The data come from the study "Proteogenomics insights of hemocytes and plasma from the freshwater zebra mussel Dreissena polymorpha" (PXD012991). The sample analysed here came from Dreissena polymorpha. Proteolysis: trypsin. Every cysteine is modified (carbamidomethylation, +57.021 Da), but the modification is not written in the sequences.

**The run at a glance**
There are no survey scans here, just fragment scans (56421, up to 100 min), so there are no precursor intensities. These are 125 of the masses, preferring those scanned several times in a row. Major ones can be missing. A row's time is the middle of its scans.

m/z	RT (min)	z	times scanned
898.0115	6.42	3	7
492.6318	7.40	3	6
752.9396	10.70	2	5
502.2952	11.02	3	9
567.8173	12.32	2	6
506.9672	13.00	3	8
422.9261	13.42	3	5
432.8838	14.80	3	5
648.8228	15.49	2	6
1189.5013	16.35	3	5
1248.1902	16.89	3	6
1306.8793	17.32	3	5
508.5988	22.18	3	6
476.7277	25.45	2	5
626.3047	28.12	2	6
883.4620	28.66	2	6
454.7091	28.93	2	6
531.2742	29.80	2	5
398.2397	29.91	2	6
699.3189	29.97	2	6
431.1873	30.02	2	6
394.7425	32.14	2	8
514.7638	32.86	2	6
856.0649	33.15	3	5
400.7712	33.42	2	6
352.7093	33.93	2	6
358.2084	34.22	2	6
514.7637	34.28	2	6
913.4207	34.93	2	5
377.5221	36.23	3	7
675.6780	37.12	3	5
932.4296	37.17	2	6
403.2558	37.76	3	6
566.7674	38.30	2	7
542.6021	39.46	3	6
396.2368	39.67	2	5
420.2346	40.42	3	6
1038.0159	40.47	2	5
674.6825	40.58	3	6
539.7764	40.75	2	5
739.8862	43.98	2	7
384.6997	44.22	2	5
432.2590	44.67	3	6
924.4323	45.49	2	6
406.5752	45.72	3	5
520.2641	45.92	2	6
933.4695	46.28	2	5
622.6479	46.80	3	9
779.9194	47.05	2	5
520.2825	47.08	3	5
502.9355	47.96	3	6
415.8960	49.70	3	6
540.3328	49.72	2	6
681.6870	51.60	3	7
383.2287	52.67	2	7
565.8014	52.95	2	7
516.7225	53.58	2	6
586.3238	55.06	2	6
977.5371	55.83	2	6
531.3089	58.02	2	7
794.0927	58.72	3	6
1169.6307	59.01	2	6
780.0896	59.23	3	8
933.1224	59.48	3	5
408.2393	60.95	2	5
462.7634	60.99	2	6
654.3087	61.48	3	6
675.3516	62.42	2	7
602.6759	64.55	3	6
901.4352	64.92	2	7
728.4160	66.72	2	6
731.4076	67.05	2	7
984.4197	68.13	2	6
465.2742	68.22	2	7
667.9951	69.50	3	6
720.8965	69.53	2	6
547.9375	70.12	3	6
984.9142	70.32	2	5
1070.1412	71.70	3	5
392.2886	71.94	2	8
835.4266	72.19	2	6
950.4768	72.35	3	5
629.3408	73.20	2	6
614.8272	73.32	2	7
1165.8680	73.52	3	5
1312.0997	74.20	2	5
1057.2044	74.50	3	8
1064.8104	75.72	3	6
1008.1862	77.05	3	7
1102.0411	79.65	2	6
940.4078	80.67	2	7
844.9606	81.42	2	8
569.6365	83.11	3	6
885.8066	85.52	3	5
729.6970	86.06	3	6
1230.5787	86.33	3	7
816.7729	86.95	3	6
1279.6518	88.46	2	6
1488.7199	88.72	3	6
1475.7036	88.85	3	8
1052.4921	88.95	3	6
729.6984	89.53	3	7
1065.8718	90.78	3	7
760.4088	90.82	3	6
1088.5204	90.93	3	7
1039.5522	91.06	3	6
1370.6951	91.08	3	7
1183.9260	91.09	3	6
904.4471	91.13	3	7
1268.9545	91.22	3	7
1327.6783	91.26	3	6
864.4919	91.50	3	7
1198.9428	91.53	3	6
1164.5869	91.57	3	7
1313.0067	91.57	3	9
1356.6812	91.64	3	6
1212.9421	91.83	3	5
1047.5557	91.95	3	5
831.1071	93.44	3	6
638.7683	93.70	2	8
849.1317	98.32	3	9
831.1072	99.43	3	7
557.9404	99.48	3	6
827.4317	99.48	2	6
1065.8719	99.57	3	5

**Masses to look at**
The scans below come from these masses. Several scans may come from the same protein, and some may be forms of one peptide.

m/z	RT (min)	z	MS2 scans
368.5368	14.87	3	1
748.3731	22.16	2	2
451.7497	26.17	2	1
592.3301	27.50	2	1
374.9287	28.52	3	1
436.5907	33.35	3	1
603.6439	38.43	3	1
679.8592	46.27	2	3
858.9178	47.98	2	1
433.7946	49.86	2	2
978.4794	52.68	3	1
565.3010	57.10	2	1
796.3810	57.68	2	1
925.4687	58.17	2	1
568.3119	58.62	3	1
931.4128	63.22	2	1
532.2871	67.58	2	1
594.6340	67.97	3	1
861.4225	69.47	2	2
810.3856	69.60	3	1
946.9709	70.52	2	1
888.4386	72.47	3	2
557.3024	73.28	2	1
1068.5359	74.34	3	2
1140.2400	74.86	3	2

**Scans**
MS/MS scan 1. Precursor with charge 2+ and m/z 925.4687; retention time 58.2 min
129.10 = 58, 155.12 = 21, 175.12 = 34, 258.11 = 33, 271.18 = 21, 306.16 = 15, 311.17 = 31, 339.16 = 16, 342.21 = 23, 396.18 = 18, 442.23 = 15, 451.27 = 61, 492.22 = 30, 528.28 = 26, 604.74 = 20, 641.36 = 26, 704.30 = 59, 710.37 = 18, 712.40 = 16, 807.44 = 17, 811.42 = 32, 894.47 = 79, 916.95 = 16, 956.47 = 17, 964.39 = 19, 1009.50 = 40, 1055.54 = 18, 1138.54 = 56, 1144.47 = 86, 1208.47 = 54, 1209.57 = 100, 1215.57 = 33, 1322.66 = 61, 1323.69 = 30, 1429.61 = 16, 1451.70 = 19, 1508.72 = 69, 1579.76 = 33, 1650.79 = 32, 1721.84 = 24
Peptide: KAAAGELAEDSGLADLYR (prob. 99%)
From: EF-hand domain-containing protein (DPMN_123039, A0A9D4GTP7)
Peak identities:
  175.12 y1
  258.11 internal AGE
  271.18 b3
  342.21 b4
  451.27 y3
  528.28 b6
  641.36 b7
  712.40 b8
  807.44 y7
  894.47 y8
  916.95 p-NH3++
  956.47 b10
  1009.50 y9
  1138.54 y10
  1209.57 y11
  1322.66 y12
  1451.70 y13
  1508.72 y14
  1579.76 y15
  1650.79 y16
  1721.84 y17

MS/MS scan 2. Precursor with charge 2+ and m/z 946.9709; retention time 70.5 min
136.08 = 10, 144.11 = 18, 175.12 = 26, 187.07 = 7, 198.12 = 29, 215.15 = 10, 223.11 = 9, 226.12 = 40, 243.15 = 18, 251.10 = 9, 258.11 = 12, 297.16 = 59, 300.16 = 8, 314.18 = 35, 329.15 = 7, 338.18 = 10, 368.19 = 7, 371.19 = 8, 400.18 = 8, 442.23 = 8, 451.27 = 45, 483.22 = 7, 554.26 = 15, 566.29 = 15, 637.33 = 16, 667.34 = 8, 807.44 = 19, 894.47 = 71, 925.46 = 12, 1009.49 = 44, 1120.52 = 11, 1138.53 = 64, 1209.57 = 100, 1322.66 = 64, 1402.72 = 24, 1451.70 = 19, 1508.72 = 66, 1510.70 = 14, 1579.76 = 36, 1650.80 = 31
Compared with scan 1, this peptide measures about 43.00 Da heavier. Shared peaks include scan 1's y9, y10, y11, y12, y13, y14, y15 and y16. Moved by the same mass: scan 1's b3 to 314.18.
Peptide: K[+43.0058]AAAGELAEDSGLADLYR (prob. 60%); or [+43.0058]-KAAAGELAEDSGLADLYR (prob. 30%)
From: EF-hand domain-containing protein (DPMN_123039, A0A9D4GTP7)
Peak identities for the leading candidate:
  136.08 Imm-Y
  144.11 a1
  175.12 y1
  187.07 internal GE
  215.15 a2
  226.12 b2-NH3
  243.15 b2
  258.11 internal AGE
  297.16 b3-NH3
  300.16 internal GEL
  314.18 b3
  329.15 internal AAGE
  338.18 y2
  368.19 b4-NH3
  371.19 internal AGEL
  451.27 y3
  554.26 b6-NH3
  566.29 y4
  637.33 y5
  667.34 b7-NH3
  807.44 y7
  894.47 y8
  1009.49 y9
  1120.52 y10-H2O
  1138.53 y10
  1209.57 y11
  1322.66 y12
  1451.70 y13
  1508.72 y14
  1579.76 y15
  1650.80 y16

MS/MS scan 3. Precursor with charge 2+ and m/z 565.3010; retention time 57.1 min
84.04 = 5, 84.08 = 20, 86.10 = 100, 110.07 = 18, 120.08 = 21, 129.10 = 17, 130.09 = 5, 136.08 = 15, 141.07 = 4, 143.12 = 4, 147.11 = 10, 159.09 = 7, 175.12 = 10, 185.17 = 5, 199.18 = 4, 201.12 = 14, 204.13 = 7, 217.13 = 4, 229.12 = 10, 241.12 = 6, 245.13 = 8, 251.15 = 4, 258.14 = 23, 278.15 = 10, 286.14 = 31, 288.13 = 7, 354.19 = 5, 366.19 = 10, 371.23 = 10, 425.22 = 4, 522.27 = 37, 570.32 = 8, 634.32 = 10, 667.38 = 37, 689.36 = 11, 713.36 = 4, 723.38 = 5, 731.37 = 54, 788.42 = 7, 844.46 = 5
Peptide: DGLLPPVM[+15.9949]SGK (prob. 50%); or DGILPPVM[+15.9949]SGK (prob. 50%)
From: Uncharacterized protein (DPMN_176425, A0A9D4E6W1)
Peak identities for the leading candidate:
  84.08 Imm-K-NH3
  86.10 Imm-L/I
  129.10 y1-H2O
  130.09 y1-NH3
  147.11 y1
  204.13 y2
  258.14 a3
  286.14 b3
  366.19 y7++
  570.32 y6-CH4SO
  634.32 y6
  667.38 y7-CH4SO
  713.36 y7-H2O
  731.37 y7
  844.46 y8

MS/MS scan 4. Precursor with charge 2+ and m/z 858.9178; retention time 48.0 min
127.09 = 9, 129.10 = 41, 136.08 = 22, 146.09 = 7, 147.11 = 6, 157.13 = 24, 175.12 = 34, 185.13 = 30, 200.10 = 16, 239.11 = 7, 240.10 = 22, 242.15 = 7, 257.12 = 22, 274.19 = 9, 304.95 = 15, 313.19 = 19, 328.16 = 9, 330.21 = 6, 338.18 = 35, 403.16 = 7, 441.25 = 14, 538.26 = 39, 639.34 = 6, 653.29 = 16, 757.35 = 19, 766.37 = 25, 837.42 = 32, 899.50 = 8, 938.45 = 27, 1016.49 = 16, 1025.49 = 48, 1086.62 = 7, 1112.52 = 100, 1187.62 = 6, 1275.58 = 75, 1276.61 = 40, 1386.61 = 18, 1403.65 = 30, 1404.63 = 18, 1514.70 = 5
Peptide: LAQQYSSTALDAEYR at M+1 (prob. 99%)
From: non-specific protein-tyrosine kinase (DPMN_104811, A0A9D4H8F9)
Peak identities:
  136.08 Imm-Y
  157.13 a2
  175.12 y1
  185.13 b2
  200.10 internal AQ
  257.12 internal QQ
  313.19 b3
  328.16 internal AQQ
  338.18 y2
  441.25 b4
  538.26 y4
  653.29 y5
  757.35 y13-H2O++
  766.37 y6
  837.42 y7
  938.45 y8
  1025.49 y9
  1112.52 y10
  1275.58 y11
  1386.61 y12-NH3
  1403.65 y12

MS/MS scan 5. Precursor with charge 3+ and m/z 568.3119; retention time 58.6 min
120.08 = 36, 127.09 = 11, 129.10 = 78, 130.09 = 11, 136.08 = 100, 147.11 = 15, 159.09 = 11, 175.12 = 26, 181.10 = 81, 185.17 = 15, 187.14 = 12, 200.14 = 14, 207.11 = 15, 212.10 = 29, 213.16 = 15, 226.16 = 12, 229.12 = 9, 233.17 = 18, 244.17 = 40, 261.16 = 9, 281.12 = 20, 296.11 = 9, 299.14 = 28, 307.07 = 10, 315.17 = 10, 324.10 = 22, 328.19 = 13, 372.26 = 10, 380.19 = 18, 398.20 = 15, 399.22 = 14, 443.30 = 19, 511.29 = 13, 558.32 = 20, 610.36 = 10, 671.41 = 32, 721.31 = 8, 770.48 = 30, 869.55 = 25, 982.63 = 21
Peptide: YCPNSVLVVIDAKPK (prob. 99%)
From: 26S proteasome non-ATPase regulatory subunit 7 (DPMN_169920, A0A9D4DWX2)
Peak identities:
  129.10 y1-H2O
  130.09 y1-NH3
  136.08 Imm-Y
  147.11 y1
  226.16 y2-H2O
  244.17 y2
  281.12 internal PNS-H2O
  296.11 a2
  299.14 internal PNS
  315.17 internal DAK
  324.10 b2
  328.19 internal VID
  372.26 y3
  398.20 internal PNSV
  443.30 y4
  511.29 internal PNSVL
  558.32 y5
  610.36 internal PNSVLV
  671.41 y6
  770.48 y7
  869.55 y8
  982.63 y9

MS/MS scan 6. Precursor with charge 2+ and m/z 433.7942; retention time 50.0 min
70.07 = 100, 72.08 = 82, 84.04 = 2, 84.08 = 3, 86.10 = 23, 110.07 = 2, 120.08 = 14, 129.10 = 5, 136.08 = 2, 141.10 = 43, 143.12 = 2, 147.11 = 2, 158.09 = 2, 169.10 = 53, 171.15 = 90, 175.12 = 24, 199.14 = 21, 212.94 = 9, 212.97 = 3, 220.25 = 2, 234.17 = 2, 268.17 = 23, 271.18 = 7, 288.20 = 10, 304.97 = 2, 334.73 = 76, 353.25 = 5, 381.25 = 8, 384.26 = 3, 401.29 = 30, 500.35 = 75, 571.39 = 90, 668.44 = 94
Peptide: VVPAVIIR (prob. 99%)
From: Large ribosomal subunit protein uL14 (DPMN_058210, A0A9D4C1P8)
Peak identities:
  70.07 Imm-P
  72.08 Imm-V
  86.10 Imm-L/I
  141.10 internal PA-CO
  158.09 y1-NH3
  169.10 internal PA
  171.15 a2
  175.12 y1
  199.14 b2
  268.17 internal VPA
  271.18 y2-NH3
  288.20 y2
  334.73 y6++
  381.25 internal PAVI
  384.26 y7++
  401.29 y3
  500.35 y4
  571.39 y5
  668.44 y6

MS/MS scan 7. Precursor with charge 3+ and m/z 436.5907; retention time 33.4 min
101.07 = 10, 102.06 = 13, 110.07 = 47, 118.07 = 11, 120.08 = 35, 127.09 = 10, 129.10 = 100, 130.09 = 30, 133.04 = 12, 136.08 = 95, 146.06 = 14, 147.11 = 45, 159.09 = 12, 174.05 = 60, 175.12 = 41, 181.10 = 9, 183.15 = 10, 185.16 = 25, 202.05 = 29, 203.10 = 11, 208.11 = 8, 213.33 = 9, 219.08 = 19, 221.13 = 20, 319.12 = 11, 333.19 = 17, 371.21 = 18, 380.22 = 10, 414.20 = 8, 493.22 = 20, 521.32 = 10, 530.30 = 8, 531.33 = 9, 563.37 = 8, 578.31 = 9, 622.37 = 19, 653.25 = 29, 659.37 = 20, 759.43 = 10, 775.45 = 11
Peptide: QPLPLHTAFKR (prob. 90%)
From: DZF domain-containing protein (DPMN_130003, A0A9D4H274)
Peak identities:
  101.07 a1
  110.07 Imm-H
  120.08 Imm-F
  175.12 y1
  208.11 b2-H2O
  371.21 y6-H2O++
  380.22 y6++
  521.32 y4
  531.33 b5-H2O
  622.37 y5
  759.43 y6

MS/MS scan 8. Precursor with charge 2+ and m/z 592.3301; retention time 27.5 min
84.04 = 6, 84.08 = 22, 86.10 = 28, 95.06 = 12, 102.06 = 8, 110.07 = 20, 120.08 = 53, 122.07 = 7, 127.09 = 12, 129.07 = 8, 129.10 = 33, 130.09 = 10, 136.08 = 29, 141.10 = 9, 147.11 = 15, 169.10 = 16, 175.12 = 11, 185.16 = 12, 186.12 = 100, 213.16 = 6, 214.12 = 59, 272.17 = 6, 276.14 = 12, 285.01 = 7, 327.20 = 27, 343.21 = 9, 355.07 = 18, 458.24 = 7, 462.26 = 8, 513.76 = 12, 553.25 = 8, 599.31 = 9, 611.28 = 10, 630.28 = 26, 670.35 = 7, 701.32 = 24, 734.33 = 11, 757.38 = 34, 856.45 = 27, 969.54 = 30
Peptide: NVLVSAHDTVK at M+1 (prob. 99%)
From: non-specific protein-tyrosine kinase (DPMN_104811, A0A9D4H8F9)
Peak identities:
  84.08 Imm-K-NH3
  86.10 Imm-L/I
  110.07 Imm-H
  129.10 y1-H2O
  130.09 y1-NH3
  147.11 y1
  185.16 internal VL-CO
  186.12 a2
  213.16 internal VL
  214.12 b2
  327.20 b3
  462.26 y4
  599.31 y5
  670.35 y6
  757.38 y7
  856.45 y8
  969.54 y9

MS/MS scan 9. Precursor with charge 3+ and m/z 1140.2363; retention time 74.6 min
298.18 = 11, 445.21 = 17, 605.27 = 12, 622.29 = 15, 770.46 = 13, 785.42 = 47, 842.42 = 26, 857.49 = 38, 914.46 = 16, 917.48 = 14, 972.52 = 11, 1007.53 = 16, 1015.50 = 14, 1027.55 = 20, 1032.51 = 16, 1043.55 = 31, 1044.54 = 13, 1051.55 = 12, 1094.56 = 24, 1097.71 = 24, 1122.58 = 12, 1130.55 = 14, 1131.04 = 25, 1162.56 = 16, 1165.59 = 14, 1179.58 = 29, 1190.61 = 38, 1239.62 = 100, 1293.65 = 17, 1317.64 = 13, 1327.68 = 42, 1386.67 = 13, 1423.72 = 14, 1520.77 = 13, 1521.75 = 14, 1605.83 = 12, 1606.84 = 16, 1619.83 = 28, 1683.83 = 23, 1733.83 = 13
Peptide: QLHDQPVVDFPSSSPVPVTM[+15.9949]PDLEPEEIAAR at M+2 (prob. 90%)
From: non-specific protein-tyrosine kinase (DPMN_104811, A0A9D4H8F9)
Peak identities:
  298.18 internal PVT
  445.21 internal PVTM[+15.9949]
  605.27 b5-NH3
  622.29 b5
  785.42 y7
  842.42 y15++
  914.46 y8
  917.48 b8
  1027.55 y9
  1032.51 b9
  1162.56 b10-NH3
  1179.58 b10
  1239.62 y11
  1386.67 y12
  1619.83 y15-CH4SO
  1683.83 y15

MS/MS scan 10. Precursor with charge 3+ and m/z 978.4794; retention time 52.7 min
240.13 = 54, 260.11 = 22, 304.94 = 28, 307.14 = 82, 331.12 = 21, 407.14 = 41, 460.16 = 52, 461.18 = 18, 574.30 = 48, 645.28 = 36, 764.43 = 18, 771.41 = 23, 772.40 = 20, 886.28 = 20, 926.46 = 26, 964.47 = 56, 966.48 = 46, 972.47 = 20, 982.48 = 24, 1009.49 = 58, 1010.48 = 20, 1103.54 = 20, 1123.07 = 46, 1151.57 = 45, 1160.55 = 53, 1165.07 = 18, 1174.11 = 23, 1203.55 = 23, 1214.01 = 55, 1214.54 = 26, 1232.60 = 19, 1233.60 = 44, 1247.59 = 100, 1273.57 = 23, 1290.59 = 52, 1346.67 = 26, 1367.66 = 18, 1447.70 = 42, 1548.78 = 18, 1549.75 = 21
Peptide: unassigned

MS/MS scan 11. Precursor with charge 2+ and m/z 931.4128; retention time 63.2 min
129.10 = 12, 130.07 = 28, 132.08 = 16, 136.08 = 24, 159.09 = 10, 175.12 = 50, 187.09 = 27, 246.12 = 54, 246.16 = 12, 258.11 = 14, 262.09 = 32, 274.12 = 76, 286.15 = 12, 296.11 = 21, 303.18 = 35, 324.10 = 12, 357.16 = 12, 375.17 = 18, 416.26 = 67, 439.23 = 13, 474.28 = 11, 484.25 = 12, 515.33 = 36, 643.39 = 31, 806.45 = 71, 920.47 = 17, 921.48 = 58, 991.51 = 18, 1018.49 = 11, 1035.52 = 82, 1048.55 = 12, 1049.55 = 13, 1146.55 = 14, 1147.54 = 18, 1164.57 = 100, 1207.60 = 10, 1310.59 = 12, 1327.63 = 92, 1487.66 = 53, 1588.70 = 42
Peptide: SWTCYENDYQVLQR (prob. 99%)
From: Uncharacterized protein (DPMN_025889, A0A9D4LS72)
Peak identities:
  136.08 Imm-Y
  159.09 Imm-W
  175.12 y1
  246.12 a2
  262.09 internal TC
  274.12 b2
  286.15 y2-NH3
  296.11 internal CY-CO
  303.18 y2
  324.10 internal CY
  357.16 b3-H2O
  375.17 b3
  416.26 y3
  515.33 y4
  643.39 y5
  806.45 y6
  921.48 y7
  1018.49 y8-NH3
  1035.52 y8
  1146.55 y9-H2O
  1147.54 y9-NH3
  1164.57 y9
  1310.59 y10-NH3
  1327.63 y10
  1487.66 y11
  1588.70 y12

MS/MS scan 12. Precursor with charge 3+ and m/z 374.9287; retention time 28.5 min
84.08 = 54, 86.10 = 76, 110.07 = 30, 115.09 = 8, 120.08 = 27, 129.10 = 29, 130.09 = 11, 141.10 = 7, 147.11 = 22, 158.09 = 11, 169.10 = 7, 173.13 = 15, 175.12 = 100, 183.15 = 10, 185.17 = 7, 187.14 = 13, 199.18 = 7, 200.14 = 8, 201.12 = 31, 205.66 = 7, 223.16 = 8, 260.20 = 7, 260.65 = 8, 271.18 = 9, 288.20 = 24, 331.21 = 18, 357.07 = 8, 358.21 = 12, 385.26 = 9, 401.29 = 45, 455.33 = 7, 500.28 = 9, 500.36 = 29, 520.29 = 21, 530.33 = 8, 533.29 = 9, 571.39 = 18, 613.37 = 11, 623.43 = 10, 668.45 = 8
Against scan 6, this peptide measures about 256.19 Da heavier. Shared peaks include scan 6's y1, y2, y3, y4, y5 and y6. Shifted by that mass: that scan's b2 to 455.33 (b4 here).
Peptide: KKVVPAVIIR (prob. 99%)
From: Large ribosomal subunit protein uL14 (DPMN_058210, A0A9D4C1P8)
Peak identities:
  84.08 Imm-K-NH3
  86.10 Imm-L/I
  129.10 b2++
  141.10 internal PA-CO
  158.09 y1-NH3
  169.10 internal PA
  175.12 y1
  271.18 y2-NH3
  288.20 y2
  401.29 y3
  455.33 b4
  500.36 y4
  571.39 y5
  623.43 b6
  668.45 y6

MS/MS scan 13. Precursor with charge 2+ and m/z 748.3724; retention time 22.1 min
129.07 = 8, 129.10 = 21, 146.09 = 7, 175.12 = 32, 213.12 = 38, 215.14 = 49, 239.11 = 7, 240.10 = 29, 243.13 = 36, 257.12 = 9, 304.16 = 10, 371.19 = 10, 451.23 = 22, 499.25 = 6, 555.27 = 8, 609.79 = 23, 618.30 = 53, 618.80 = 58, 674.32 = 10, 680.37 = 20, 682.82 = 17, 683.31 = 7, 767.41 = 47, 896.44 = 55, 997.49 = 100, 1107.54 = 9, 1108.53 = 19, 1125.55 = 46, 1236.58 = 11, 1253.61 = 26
Peptide: IEQQTESTKFER (prob. 99%)
From: EF-hand domain-containing protein (DPMN_123039, A0A9D4GTP7)
Peak identities:
  175.12 y1
  215.14 a2
  243.13 b2
  257.12 internal QQ
  304.16 y2
  371.19 b3
  451.23 y3
  499.25 b4
  618.30 y10-H2O++
  618.80 y10-NH3++
  680.37 y5
  682.82 y11-H2O++
  683.31 y11-NH3++
  767.41 y6
  896.44 y7
  997.49 y8
  1107.54 y9-H2O
  1108.53 y9-NH3
  1125.55 y9
  1236.58 y10-NH3
  1253.61 y10

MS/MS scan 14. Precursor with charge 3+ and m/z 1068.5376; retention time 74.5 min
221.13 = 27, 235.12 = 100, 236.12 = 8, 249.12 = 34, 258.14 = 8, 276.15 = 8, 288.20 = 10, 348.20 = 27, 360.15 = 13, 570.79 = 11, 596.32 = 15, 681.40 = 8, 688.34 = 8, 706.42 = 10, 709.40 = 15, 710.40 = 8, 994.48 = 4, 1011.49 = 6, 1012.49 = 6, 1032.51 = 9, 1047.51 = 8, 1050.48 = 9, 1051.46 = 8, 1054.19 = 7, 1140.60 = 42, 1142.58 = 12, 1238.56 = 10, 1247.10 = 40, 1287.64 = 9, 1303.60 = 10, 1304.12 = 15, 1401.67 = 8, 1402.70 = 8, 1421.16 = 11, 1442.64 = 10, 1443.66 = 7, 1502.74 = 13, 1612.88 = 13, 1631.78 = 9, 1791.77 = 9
Peptide: TFIPHIPFDITQCETNFPQARPVSEEK at M+2 (prob. 90%)
From: DZF domain-containing protein (DPMN_130003, A0A9D4H274)
Peak identities:
  221.13 a2
  235.12 internal PH
  249.12 b2
  258.14 y2-H2O
  276.15 y2
  348.20 internal IPH
  360.15 internal PFD
  570.79 y10++
  596.32 b5
  688.34 y6
  709.40 b6
  1140.60 y10
  1238.56 y21-NH3++
  1247.10 y21++
  1502.74 y13
  1631.78 y14

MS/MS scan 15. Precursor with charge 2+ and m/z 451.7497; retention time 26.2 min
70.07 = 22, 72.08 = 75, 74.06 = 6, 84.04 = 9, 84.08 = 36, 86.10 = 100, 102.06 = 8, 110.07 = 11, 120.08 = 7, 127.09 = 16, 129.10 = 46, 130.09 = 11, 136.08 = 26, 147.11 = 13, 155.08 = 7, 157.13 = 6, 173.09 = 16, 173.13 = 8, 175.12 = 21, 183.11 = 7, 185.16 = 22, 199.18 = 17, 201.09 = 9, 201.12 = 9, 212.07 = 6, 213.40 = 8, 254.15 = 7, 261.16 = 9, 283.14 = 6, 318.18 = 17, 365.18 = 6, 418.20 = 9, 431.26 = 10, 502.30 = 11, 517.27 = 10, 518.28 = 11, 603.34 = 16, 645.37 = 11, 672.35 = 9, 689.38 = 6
Peptide: EAVTALGNK (prob. 99%)
From: DZF domain-containing protein (DPMN_130003, A0A9D4H274)
Peak identities:
  72.08 Imm-V
  74.06 Imm-T
  84.04 Imm-E-H2O
  84.08 Imm-K-NH3
  86.10 Imm-L/I
  102.06 a1
  129.10 y1-H2O
  130.09 y1-NH3
  147.11 y1
  173.09 a2
  173.13 internal VT-CO
  183.11 internal VT-H2O
  201.09 b2
  201.12 internal VT
  261.16 y2
  318.18 y3
  431.26 y4
  502.30 y5
  603.34 y6

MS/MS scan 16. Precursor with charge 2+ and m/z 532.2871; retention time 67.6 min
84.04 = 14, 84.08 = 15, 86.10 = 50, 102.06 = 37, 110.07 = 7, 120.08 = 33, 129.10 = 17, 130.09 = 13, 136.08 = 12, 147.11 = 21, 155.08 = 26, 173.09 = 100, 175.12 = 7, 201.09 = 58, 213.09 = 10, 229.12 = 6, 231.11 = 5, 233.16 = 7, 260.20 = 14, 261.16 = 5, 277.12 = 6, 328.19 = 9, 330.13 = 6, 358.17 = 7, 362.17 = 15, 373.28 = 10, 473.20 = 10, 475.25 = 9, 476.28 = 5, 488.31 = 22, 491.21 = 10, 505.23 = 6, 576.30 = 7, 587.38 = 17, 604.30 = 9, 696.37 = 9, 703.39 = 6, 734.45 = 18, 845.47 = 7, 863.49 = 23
Peptide: AEEFVDLIK (prob. 99%)
From: non-specific protein-tyrosine kinase (DPMN_104811, A0A9D4H8F9)
Peak identities:
  84.04 Imm-E-H2O
  84.08 Imm-K-NH3
  86.10 Imm-L/I
  102.06 Imm-E
  120.08 Imm-F
  129.10 y1-H2O
  130.09 y1-NH3
  147.11 y1
  173.09 a2
  201.09 b2
  229.12 internal DL
  260.20 y2
  277.12 internal EF
  328.19 internal VDL
  330.13 b3
  362.17 internal FVD
  373.28 y3
  475.25 internal FVDL
  488.31 y4
  491.21 internal EFVD
  505.23 internal EEFV
  587.38 y5
  734.45 y6
  845.47 y7-H2O
  863.49 y7

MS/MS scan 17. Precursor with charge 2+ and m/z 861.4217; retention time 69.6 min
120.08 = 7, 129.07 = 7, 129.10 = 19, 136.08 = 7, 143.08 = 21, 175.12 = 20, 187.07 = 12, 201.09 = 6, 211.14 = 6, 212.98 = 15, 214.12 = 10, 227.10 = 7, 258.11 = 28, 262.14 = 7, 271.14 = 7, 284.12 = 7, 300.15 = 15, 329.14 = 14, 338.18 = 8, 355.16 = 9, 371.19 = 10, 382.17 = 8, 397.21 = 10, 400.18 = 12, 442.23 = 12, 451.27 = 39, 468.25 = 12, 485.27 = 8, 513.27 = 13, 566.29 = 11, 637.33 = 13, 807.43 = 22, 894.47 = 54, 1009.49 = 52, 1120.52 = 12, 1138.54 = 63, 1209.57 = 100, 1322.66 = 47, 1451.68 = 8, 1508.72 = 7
Relative to scan 1, this peptide measures about 128.09 Da lighter. The peaks in common include scan 1's y3, y7, y8, y9, y10, y11, y12 and y14. Moved by the same mass: that scan's b3 to 143.08 (b2 here), b4 to 214.12 (b3 here), b6 to 400.18 (b5 here), b7 to 513.27 (b6 here).
Peptide: AAAGELAEDSGLADLYR (prob. 99%)
From: EF-hand domain-containing protein (DPMN_123039, A0A9D4GTP7)
Peak identities:
  129.07 internal AG
  136.08 Imm-Y
  143.08 b2
  175.12 y1
  187.07 internal GE
  201.09 internal AE
  214.12 b3
  258.11 internal AGE
  271.14 b4
  300.15 internal GEL
  329.14 internal AAGE
  338.18 y2
  371.19 internal AGEL
  382.17 b5-H2O
  400.18 b5
  451.27 y3
  485.27 a6
  513.27 b6
  566.29 y4
  637.33 y5
  807.43 y7
  894.47 y8
  1009.49 y9
  1120.52 y10-H2O
  1138.54 y10
  1209.57 y11
  1322.66 y12
  1508.72 y14

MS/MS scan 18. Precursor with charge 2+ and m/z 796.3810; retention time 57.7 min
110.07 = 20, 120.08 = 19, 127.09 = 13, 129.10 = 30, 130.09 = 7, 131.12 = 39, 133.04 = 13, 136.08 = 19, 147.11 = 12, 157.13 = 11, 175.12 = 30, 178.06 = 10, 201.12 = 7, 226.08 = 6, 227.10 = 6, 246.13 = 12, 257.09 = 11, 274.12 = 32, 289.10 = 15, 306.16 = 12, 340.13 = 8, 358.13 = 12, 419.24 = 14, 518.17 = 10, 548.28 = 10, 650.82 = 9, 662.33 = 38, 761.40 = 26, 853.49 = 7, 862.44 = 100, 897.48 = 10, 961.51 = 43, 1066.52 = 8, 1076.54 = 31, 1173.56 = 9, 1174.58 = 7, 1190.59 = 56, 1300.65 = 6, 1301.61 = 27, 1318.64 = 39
Peptide: LCQNDVTVNELMR (prob. 99%)
From: 26S proteasome non-ATPase regulatory subunit 7 (DPMN_169920, A0A9D4DWX2)
Peak identities:
  133.04 Imm-C(cam)
  175.12 y1
  201.12 internal VT
  246.13 a2
  274.12 b2
  289.10 internal CQ
  306.16 y2
  358.13 internal QND
  419.24 y3
  518.17 internal CQND
  548.28 y4
  650.82 y11-H2O++
  662.33 y5
  761.40 y6
  862.44 y7
  961.51 y8
  1076.54 y9
  1173.56 y10-NH3
  1190.59 y10
  1301.61 y11-NH3
  1318.64 y11

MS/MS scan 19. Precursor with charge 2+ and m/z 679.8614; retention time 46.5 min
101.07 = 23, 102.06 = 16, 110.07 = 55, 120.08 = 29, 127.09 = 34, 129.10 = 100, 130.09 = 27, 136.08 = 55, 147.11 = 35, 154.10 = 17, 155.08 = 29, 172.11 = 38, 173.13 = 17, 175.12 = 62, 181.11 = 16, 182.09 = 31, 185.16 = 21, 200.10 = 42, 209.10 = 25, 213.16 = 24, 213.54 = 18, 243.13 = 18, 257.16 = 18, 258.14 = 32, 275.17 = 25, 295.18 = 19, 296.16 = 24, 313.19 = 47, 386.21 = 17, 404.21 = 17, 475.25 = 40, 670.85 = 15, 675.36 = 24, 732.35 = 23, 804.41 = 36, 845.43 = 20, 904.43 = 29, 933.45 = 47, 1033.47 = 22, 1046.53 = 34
Peptide: QALLEETVAEQK (prob. 99%)
From: Uncharacterized protein (DPMN_025889, A0A9D4LS72)
Peak identities:
  101.07 a1
  102.06 Imm-E
  129.10 y1-H2O
  130.09 y1-NH3
  147.11 y1
  172.11 a2
  182.09 b2-H2O
  200.10 b2
  243.13 internal LE
  257.16 y2-H2O
  258.14 y2-NH3
  275.17 y2
  295.18 b3-H2O
  296.16 b3-NH3
  313.19 b3
  386.21 y3-H2O
  404.21 y3
  475.25 y4
  670.85 p-H2O++
  675.36 y6
  804.41 y7
  933.45 y8
  1046.53 y9

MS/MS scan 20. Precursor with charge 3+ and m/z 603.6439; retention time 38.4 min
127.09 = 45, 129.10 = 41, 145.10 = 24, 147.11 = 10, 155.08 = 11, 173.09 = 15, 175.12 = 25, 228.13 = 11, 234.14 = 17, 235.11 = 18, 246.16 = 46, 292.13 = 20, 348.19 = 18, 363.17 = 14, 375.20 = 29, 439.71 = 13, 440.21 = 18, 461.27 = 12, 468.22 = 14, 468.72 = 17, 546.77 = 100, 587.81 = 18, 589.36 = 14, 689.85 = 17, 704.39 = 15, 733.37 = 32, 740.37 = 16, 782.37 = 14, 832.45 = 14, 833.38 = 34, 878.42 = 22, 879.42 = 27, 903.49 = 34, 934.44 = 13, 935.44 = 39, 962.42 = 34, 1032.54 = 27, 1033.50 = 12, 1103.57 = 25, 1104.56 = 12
Peptide: unknown

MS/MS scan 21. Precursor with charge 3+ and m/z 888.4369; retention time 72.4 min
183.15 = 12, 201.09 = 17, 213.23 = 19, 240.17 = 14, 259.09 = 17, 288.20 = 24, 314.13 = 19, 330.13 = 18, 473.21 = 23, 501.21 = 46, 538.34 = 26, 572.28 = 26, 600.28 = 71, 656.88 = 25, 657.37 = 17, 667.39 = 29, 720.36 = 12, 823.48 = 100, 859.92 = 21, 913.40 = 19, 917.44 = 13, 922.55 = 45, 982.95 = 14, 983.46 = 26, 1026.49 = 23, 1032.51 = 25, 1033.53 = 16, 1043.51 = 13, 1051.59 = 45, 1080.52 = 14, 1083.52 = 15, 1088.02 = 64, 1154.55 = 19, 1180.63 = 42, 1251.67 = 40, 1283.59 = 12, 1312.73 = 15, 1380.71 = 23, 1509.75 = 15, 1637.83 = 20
Peptide: TFDHVPSEIGAEEAEEVGVEHLLR (prob. 99%)
From: 26S proteasome non-ATPase regulatory subunit 7 (DPMN_169920, A0A9D4DWX2)
Peak identities:
  201.09 internal AE
  259.09 internal EE
  288.20 y2
  314.13 internal PSE
  330.13 internal AEE
  473.21 a4
  501.21 b4
  538.34 y4
  572.28 a5
  600.28 b5
  667.39 y5
  823.48 y7
  913.40 b8
  922.55 y8
  1026.49 b9
  1032.51 y19++
  1051.59 y9
  1083.52 b10
  1154.55 b11
  1180.63 y10
  1251.67 y11
  1283.59 b12
  1380.71 y12
  1509.75 y13
  1637.83 y15

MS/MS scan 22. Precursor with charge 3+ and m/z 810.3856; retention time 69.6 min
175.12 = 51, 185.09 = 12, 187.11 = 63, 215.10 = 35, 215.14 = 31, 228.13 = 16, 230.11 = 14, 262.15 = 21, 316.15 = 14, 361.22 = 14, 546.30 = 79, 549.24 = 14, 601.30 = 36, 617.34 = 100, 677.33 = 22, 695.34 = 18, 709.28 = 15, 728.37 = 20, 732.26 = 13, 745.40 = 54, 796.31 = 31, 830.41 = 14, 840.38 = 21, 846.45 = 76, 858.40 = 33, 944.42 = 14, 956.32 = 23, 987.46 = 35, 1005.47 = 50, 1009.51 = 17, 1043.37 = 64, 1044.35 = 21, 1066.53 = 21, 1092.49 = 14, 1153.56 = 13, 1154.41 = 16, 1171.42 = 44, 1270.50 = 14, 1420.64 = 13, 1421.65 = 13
Peptide: EIDLSHYFPSSSGYTQAGQVSR (prob. 99%)
From: non-specific protein-tyrosine kinase (DPMN_104811, A0A9D4H8F9)
Peak identities:
  175.12 y1
  185.09 internal PS
  187.11 internal VS
  215.14 a2
  228.13 internal QV
  230.11 internal TQ
  262.15 y2
  316.15 internal DLS
  361.22 y3
  546.30 y5
  617.34 y6
  677.33 b6-H2O
  695.34 b6
  728.37 y7-NH3
  745.40 y7
  830.41 a7
  846.45 y8
  858.40 b7
  987.46 b8-H2O
  1005.47 b8
  1009.51 y9
  1066.53 y10
  1153.56 y11
  1420.64 b13
  1421.65 b13 isotope

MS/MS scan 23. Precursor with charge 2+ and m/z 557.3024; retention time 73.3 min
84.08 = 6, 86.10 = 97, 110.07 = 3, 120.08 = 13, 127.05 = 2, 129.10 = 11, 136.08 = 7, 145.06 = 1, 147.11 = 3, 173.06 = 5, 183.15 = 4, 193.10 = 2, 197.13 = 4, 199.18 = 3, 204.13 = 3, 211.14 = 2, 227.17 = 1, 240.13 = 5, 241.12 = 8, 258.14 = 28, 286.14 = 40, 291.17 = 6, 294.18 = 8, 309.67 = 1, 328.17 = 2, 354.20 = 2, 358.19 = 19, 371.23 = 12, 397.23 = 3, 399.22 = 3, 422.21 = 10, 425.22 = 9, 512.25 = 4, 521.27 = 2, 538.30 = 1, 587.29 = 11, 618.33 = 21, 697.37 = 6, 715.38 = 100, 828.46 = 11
Peptide: DGLLPPVMSGK (prob. 50%); or DGILPPVMSGK (prob. 50%)
From: Uncharacterized protein (DPMN_176425, A0A9D4E6W1)
Peak identities for the leading candidate:
  84.08 Imm-K-NH3
  86.10 Imm-L/I
  129.10 y1-H2O
  145.06 a2
  147.11 y1
  173.06 b2
  183.15 internal LP-CO
  197.13 internal PV
  199.18 internal LL-CO
  204.13 y2
  211.14 internal LP
  227.17 internal LL
  258.14 a3
  286.14 b3
  291.17 y3
  294.18 internal PPV
  309.67 y6++
  328.17 internal PVM
  358.19 y7++
  371.23 a4
  399.22 b4
  422.21 y4
  425.22 internal PPVM
  512.25 internal PPVMS
  521.27 y5
  618.33 y6
  697.37 y7-H2O
  715.38 y7
  828.46 y8

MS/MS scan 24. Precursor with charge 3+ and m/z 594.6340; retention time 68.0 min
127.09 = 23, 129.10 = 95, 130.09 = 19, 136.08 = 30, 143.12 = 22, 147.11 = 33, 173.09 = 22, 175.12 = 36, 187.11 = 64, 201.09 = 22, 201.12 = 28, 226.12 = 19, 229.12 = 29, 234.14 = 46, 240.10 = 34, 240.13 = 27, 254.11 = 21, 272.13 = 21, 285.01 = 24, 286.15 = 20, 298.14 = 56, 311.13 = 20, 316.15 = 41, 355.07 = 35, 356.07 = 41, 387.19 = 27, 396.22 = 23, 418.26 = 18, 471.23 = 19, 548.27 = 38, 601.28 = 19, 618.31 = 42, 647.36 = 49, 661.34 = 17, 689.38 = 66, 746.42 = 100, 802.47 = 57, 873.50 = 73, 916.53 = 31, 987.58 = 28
Peptide: NK[+43.0058]ANFFVEQIDAQKS (prob. 40%); or something unlisted (prob. 60%)
From: EF-hand domain-containing protein (DPMN_123039, A0A9D4GTP7), if the peptide is right
Peak identities:
  173.09 y3-NH3++
  234.14 y2
  286.15 b2
  471.23 b4
  548.27 y5
  601.28 b5-NH3
  661.34 y6

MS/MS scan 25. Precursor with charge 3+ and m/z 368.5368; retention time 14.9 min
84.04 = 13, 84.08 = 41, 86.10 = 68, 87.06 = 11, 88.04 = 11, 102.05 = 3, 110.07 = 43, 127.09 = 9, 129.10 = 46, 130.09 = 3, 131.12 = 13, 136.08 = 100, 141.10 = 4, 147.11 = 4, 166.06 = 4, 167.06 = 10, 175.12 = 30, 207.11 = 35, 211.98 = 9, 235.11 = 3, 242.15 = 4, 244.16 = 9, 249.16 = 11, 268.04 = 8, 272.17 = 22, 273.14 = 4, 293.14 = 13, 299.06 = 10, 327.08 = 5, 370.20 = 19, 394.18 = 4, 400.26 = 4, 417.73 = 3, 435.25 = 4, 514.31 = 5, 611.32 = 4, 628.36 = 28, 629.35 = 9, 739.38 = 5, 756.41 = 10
Peptide: AYLQNNKPR (prob. 99%)
From: non-specific protein-tyrosine kinase (DPMN_104811, A0A9D4H8F9)
Peak identities:
  84.04 Imm-Q-NH3
  84.08 Imm-K-NH3
  86.10 Imm-L/I
  87.06 Imm-N
  136.08 Imm-Y
  175.12 y1
  207.11 a2
  235.11 b2
  242.15 internal LQ
  272.17 y2
  370.20 y6-NH3++
  400.26 y3
  435.25 y7++
  514.31 y4
  611.32 y5-NH3
  628.36 y5
  739.38 y6-NH3
  756.41 y6

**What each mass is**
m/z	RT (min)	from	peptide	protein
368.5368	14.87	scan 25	AYLQNNKPR	non-specific protein-tyrosine kinase (A0A9D4H8F9)
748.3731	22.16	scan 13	IEQQTESTKFER	EF-hand domain-containing protein (A0A9D4GTP7)
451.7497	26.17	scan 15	EAVTALGNK	DZF domain-containing protein (A0A9D4H274)
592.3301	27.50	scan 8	NVLVSAHDTVK at M+1	non-specific protein-tyrosine kinase (A0A9D4H8F9)
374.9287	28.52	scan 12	KKVVPAVIIR	Large ribosomal subunit protein uL14 (A0A9D4C1P8)
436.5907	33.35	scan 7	QPLPLHTAFKR	DZF domain-containing protein (A0A9D4H274)
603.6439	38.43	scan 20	unlabelled	-
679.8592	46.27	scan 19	QALLEETVAEQK	Uncharacterized protein (A0A9D4LS72)
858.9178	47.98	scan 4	LAQQYSSTALDAEYR at M+1	non-specific protein-tyrosine kinase (A0A9D4H8F9)
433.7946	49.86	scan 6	VVPAVIIR	Large ribosomal subunit protein uL14 (A0A9D4C1P8)
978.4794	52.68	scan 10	unlabelled	-
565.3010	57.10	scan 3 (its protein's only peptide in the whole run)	DGLLPPVM[+15.9949]SGK (I or L uncertain)	Uncharacterized protein (A0A9D4E6W1) (rests on one peptide)
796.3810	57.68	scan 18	LCQNDVTVNELMR	26S proteasome non-ATPase regulatory subunit 7 (A0A9D4DWX2)
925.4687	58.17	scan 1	KAAAGELAEDSGLADLYR	EF-hand domain-containing protein (A0A9D4GTP7)
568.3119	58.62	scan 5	YCPNSVLVVIDAKPK	26S proteasome non-ATPase regulatory subunit 7 (A0A9D4DWX2)
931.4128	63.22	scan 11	SWTCYENDYQVLQR	Uncharacterized protein (A0A9D4LS72)
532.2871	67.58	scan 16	AEEFVDLIK	non-specific protein-tyrosine kinase (A0A9D4H8F9)
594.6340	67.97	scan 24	NK[+43.0058]ANFFVEQIDAQKS (only a guess)	EF-hand domain-containing protein (A0A9D4GTP7), if the peptide is right
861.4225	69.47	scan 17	AAAGELAEDSGLADLYR	EF-hand domain-containing protein (A0A9D4GTP7)
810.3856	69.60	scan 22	EIDLSHYFPSSSGYTQAGQVSR	non-specific protein-tyrosine kinase (A0A9D4H8F9)
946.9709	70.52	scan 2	K[+43.0058]AAAGELAEDSGLADLYR (site uncertain)	EF-hand domain-containing protein (A0A9D4GTP7)
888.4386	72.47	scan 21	TFDHVPSEIGAEEAEEVGVEHLLR	26S proteasome non-ATPase regulatory subunit 7 (A0A9D4DWX2)
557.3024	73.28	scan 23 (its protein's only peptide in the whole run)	DGLLPPVMSGK (I or L uncertain)	Uncharacterized protein (A0A9D4E6W1) (rests on one peptide)
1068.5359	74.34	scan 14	TFIPHIPFDITQCETNFPQARPVSEEK at M+2	DZF domain-containing protein (A0A9D4H274)
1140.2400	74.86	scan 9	QLHDQPVVDFPSSSPVPVTM[+15.9949]PDLEPEEIAAR at M+2	non-specific protein-tyrosine kinase (A0A9D4H8F9)

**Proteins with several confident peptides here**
- Scans 1, 2, 13 and 17: 3 peptides of EF-hand domain-containing protein (DPMN_123039, A0A9D4GTP7). These scans cover residues 111-128 and 151-162 of its 201 residues. Scan 24 may belong here too.
- Scans 4, 8, 9, 16, 22 and 25: 6 peptides of non-specific protein-tyrosine kinase (DPMN_104811, A0A9D4H8F9). These scans cover residues 473-481, 515-525, 746-767, 825-855, 992-1000 and 1048-1062 of its 1096 residues.
- Scans 5, 18 and 21: 3 peptides of 26S proteasome non-ATPase regulatory subunit 7 (DPMN_169920, A0A9D4DWX2). These scans cover residues 104-116, 118-132 and 157-180 of its 329 residues.
- Scans 6 and 12: 2 peptides of Large ribosomal subunit protein uL14 (DPMN_058210, A0A9D4C1P8). These scans cover residues 74-83 of its 140 residues.
- Scans 7, 14 and 15: 3 peptides of DZF domain-containing protein (DPMN_130003, A0A9D4H274). These scans cover residues 51-77, 160-168 and 293-303 of its 413 residues.
- Scans 11 and 19: 2 peptides of Uncharacterized protein (DPMN_025889, A0A9D4LS72). These scans cover residues 28-41 and 49-60 of its 238 residues.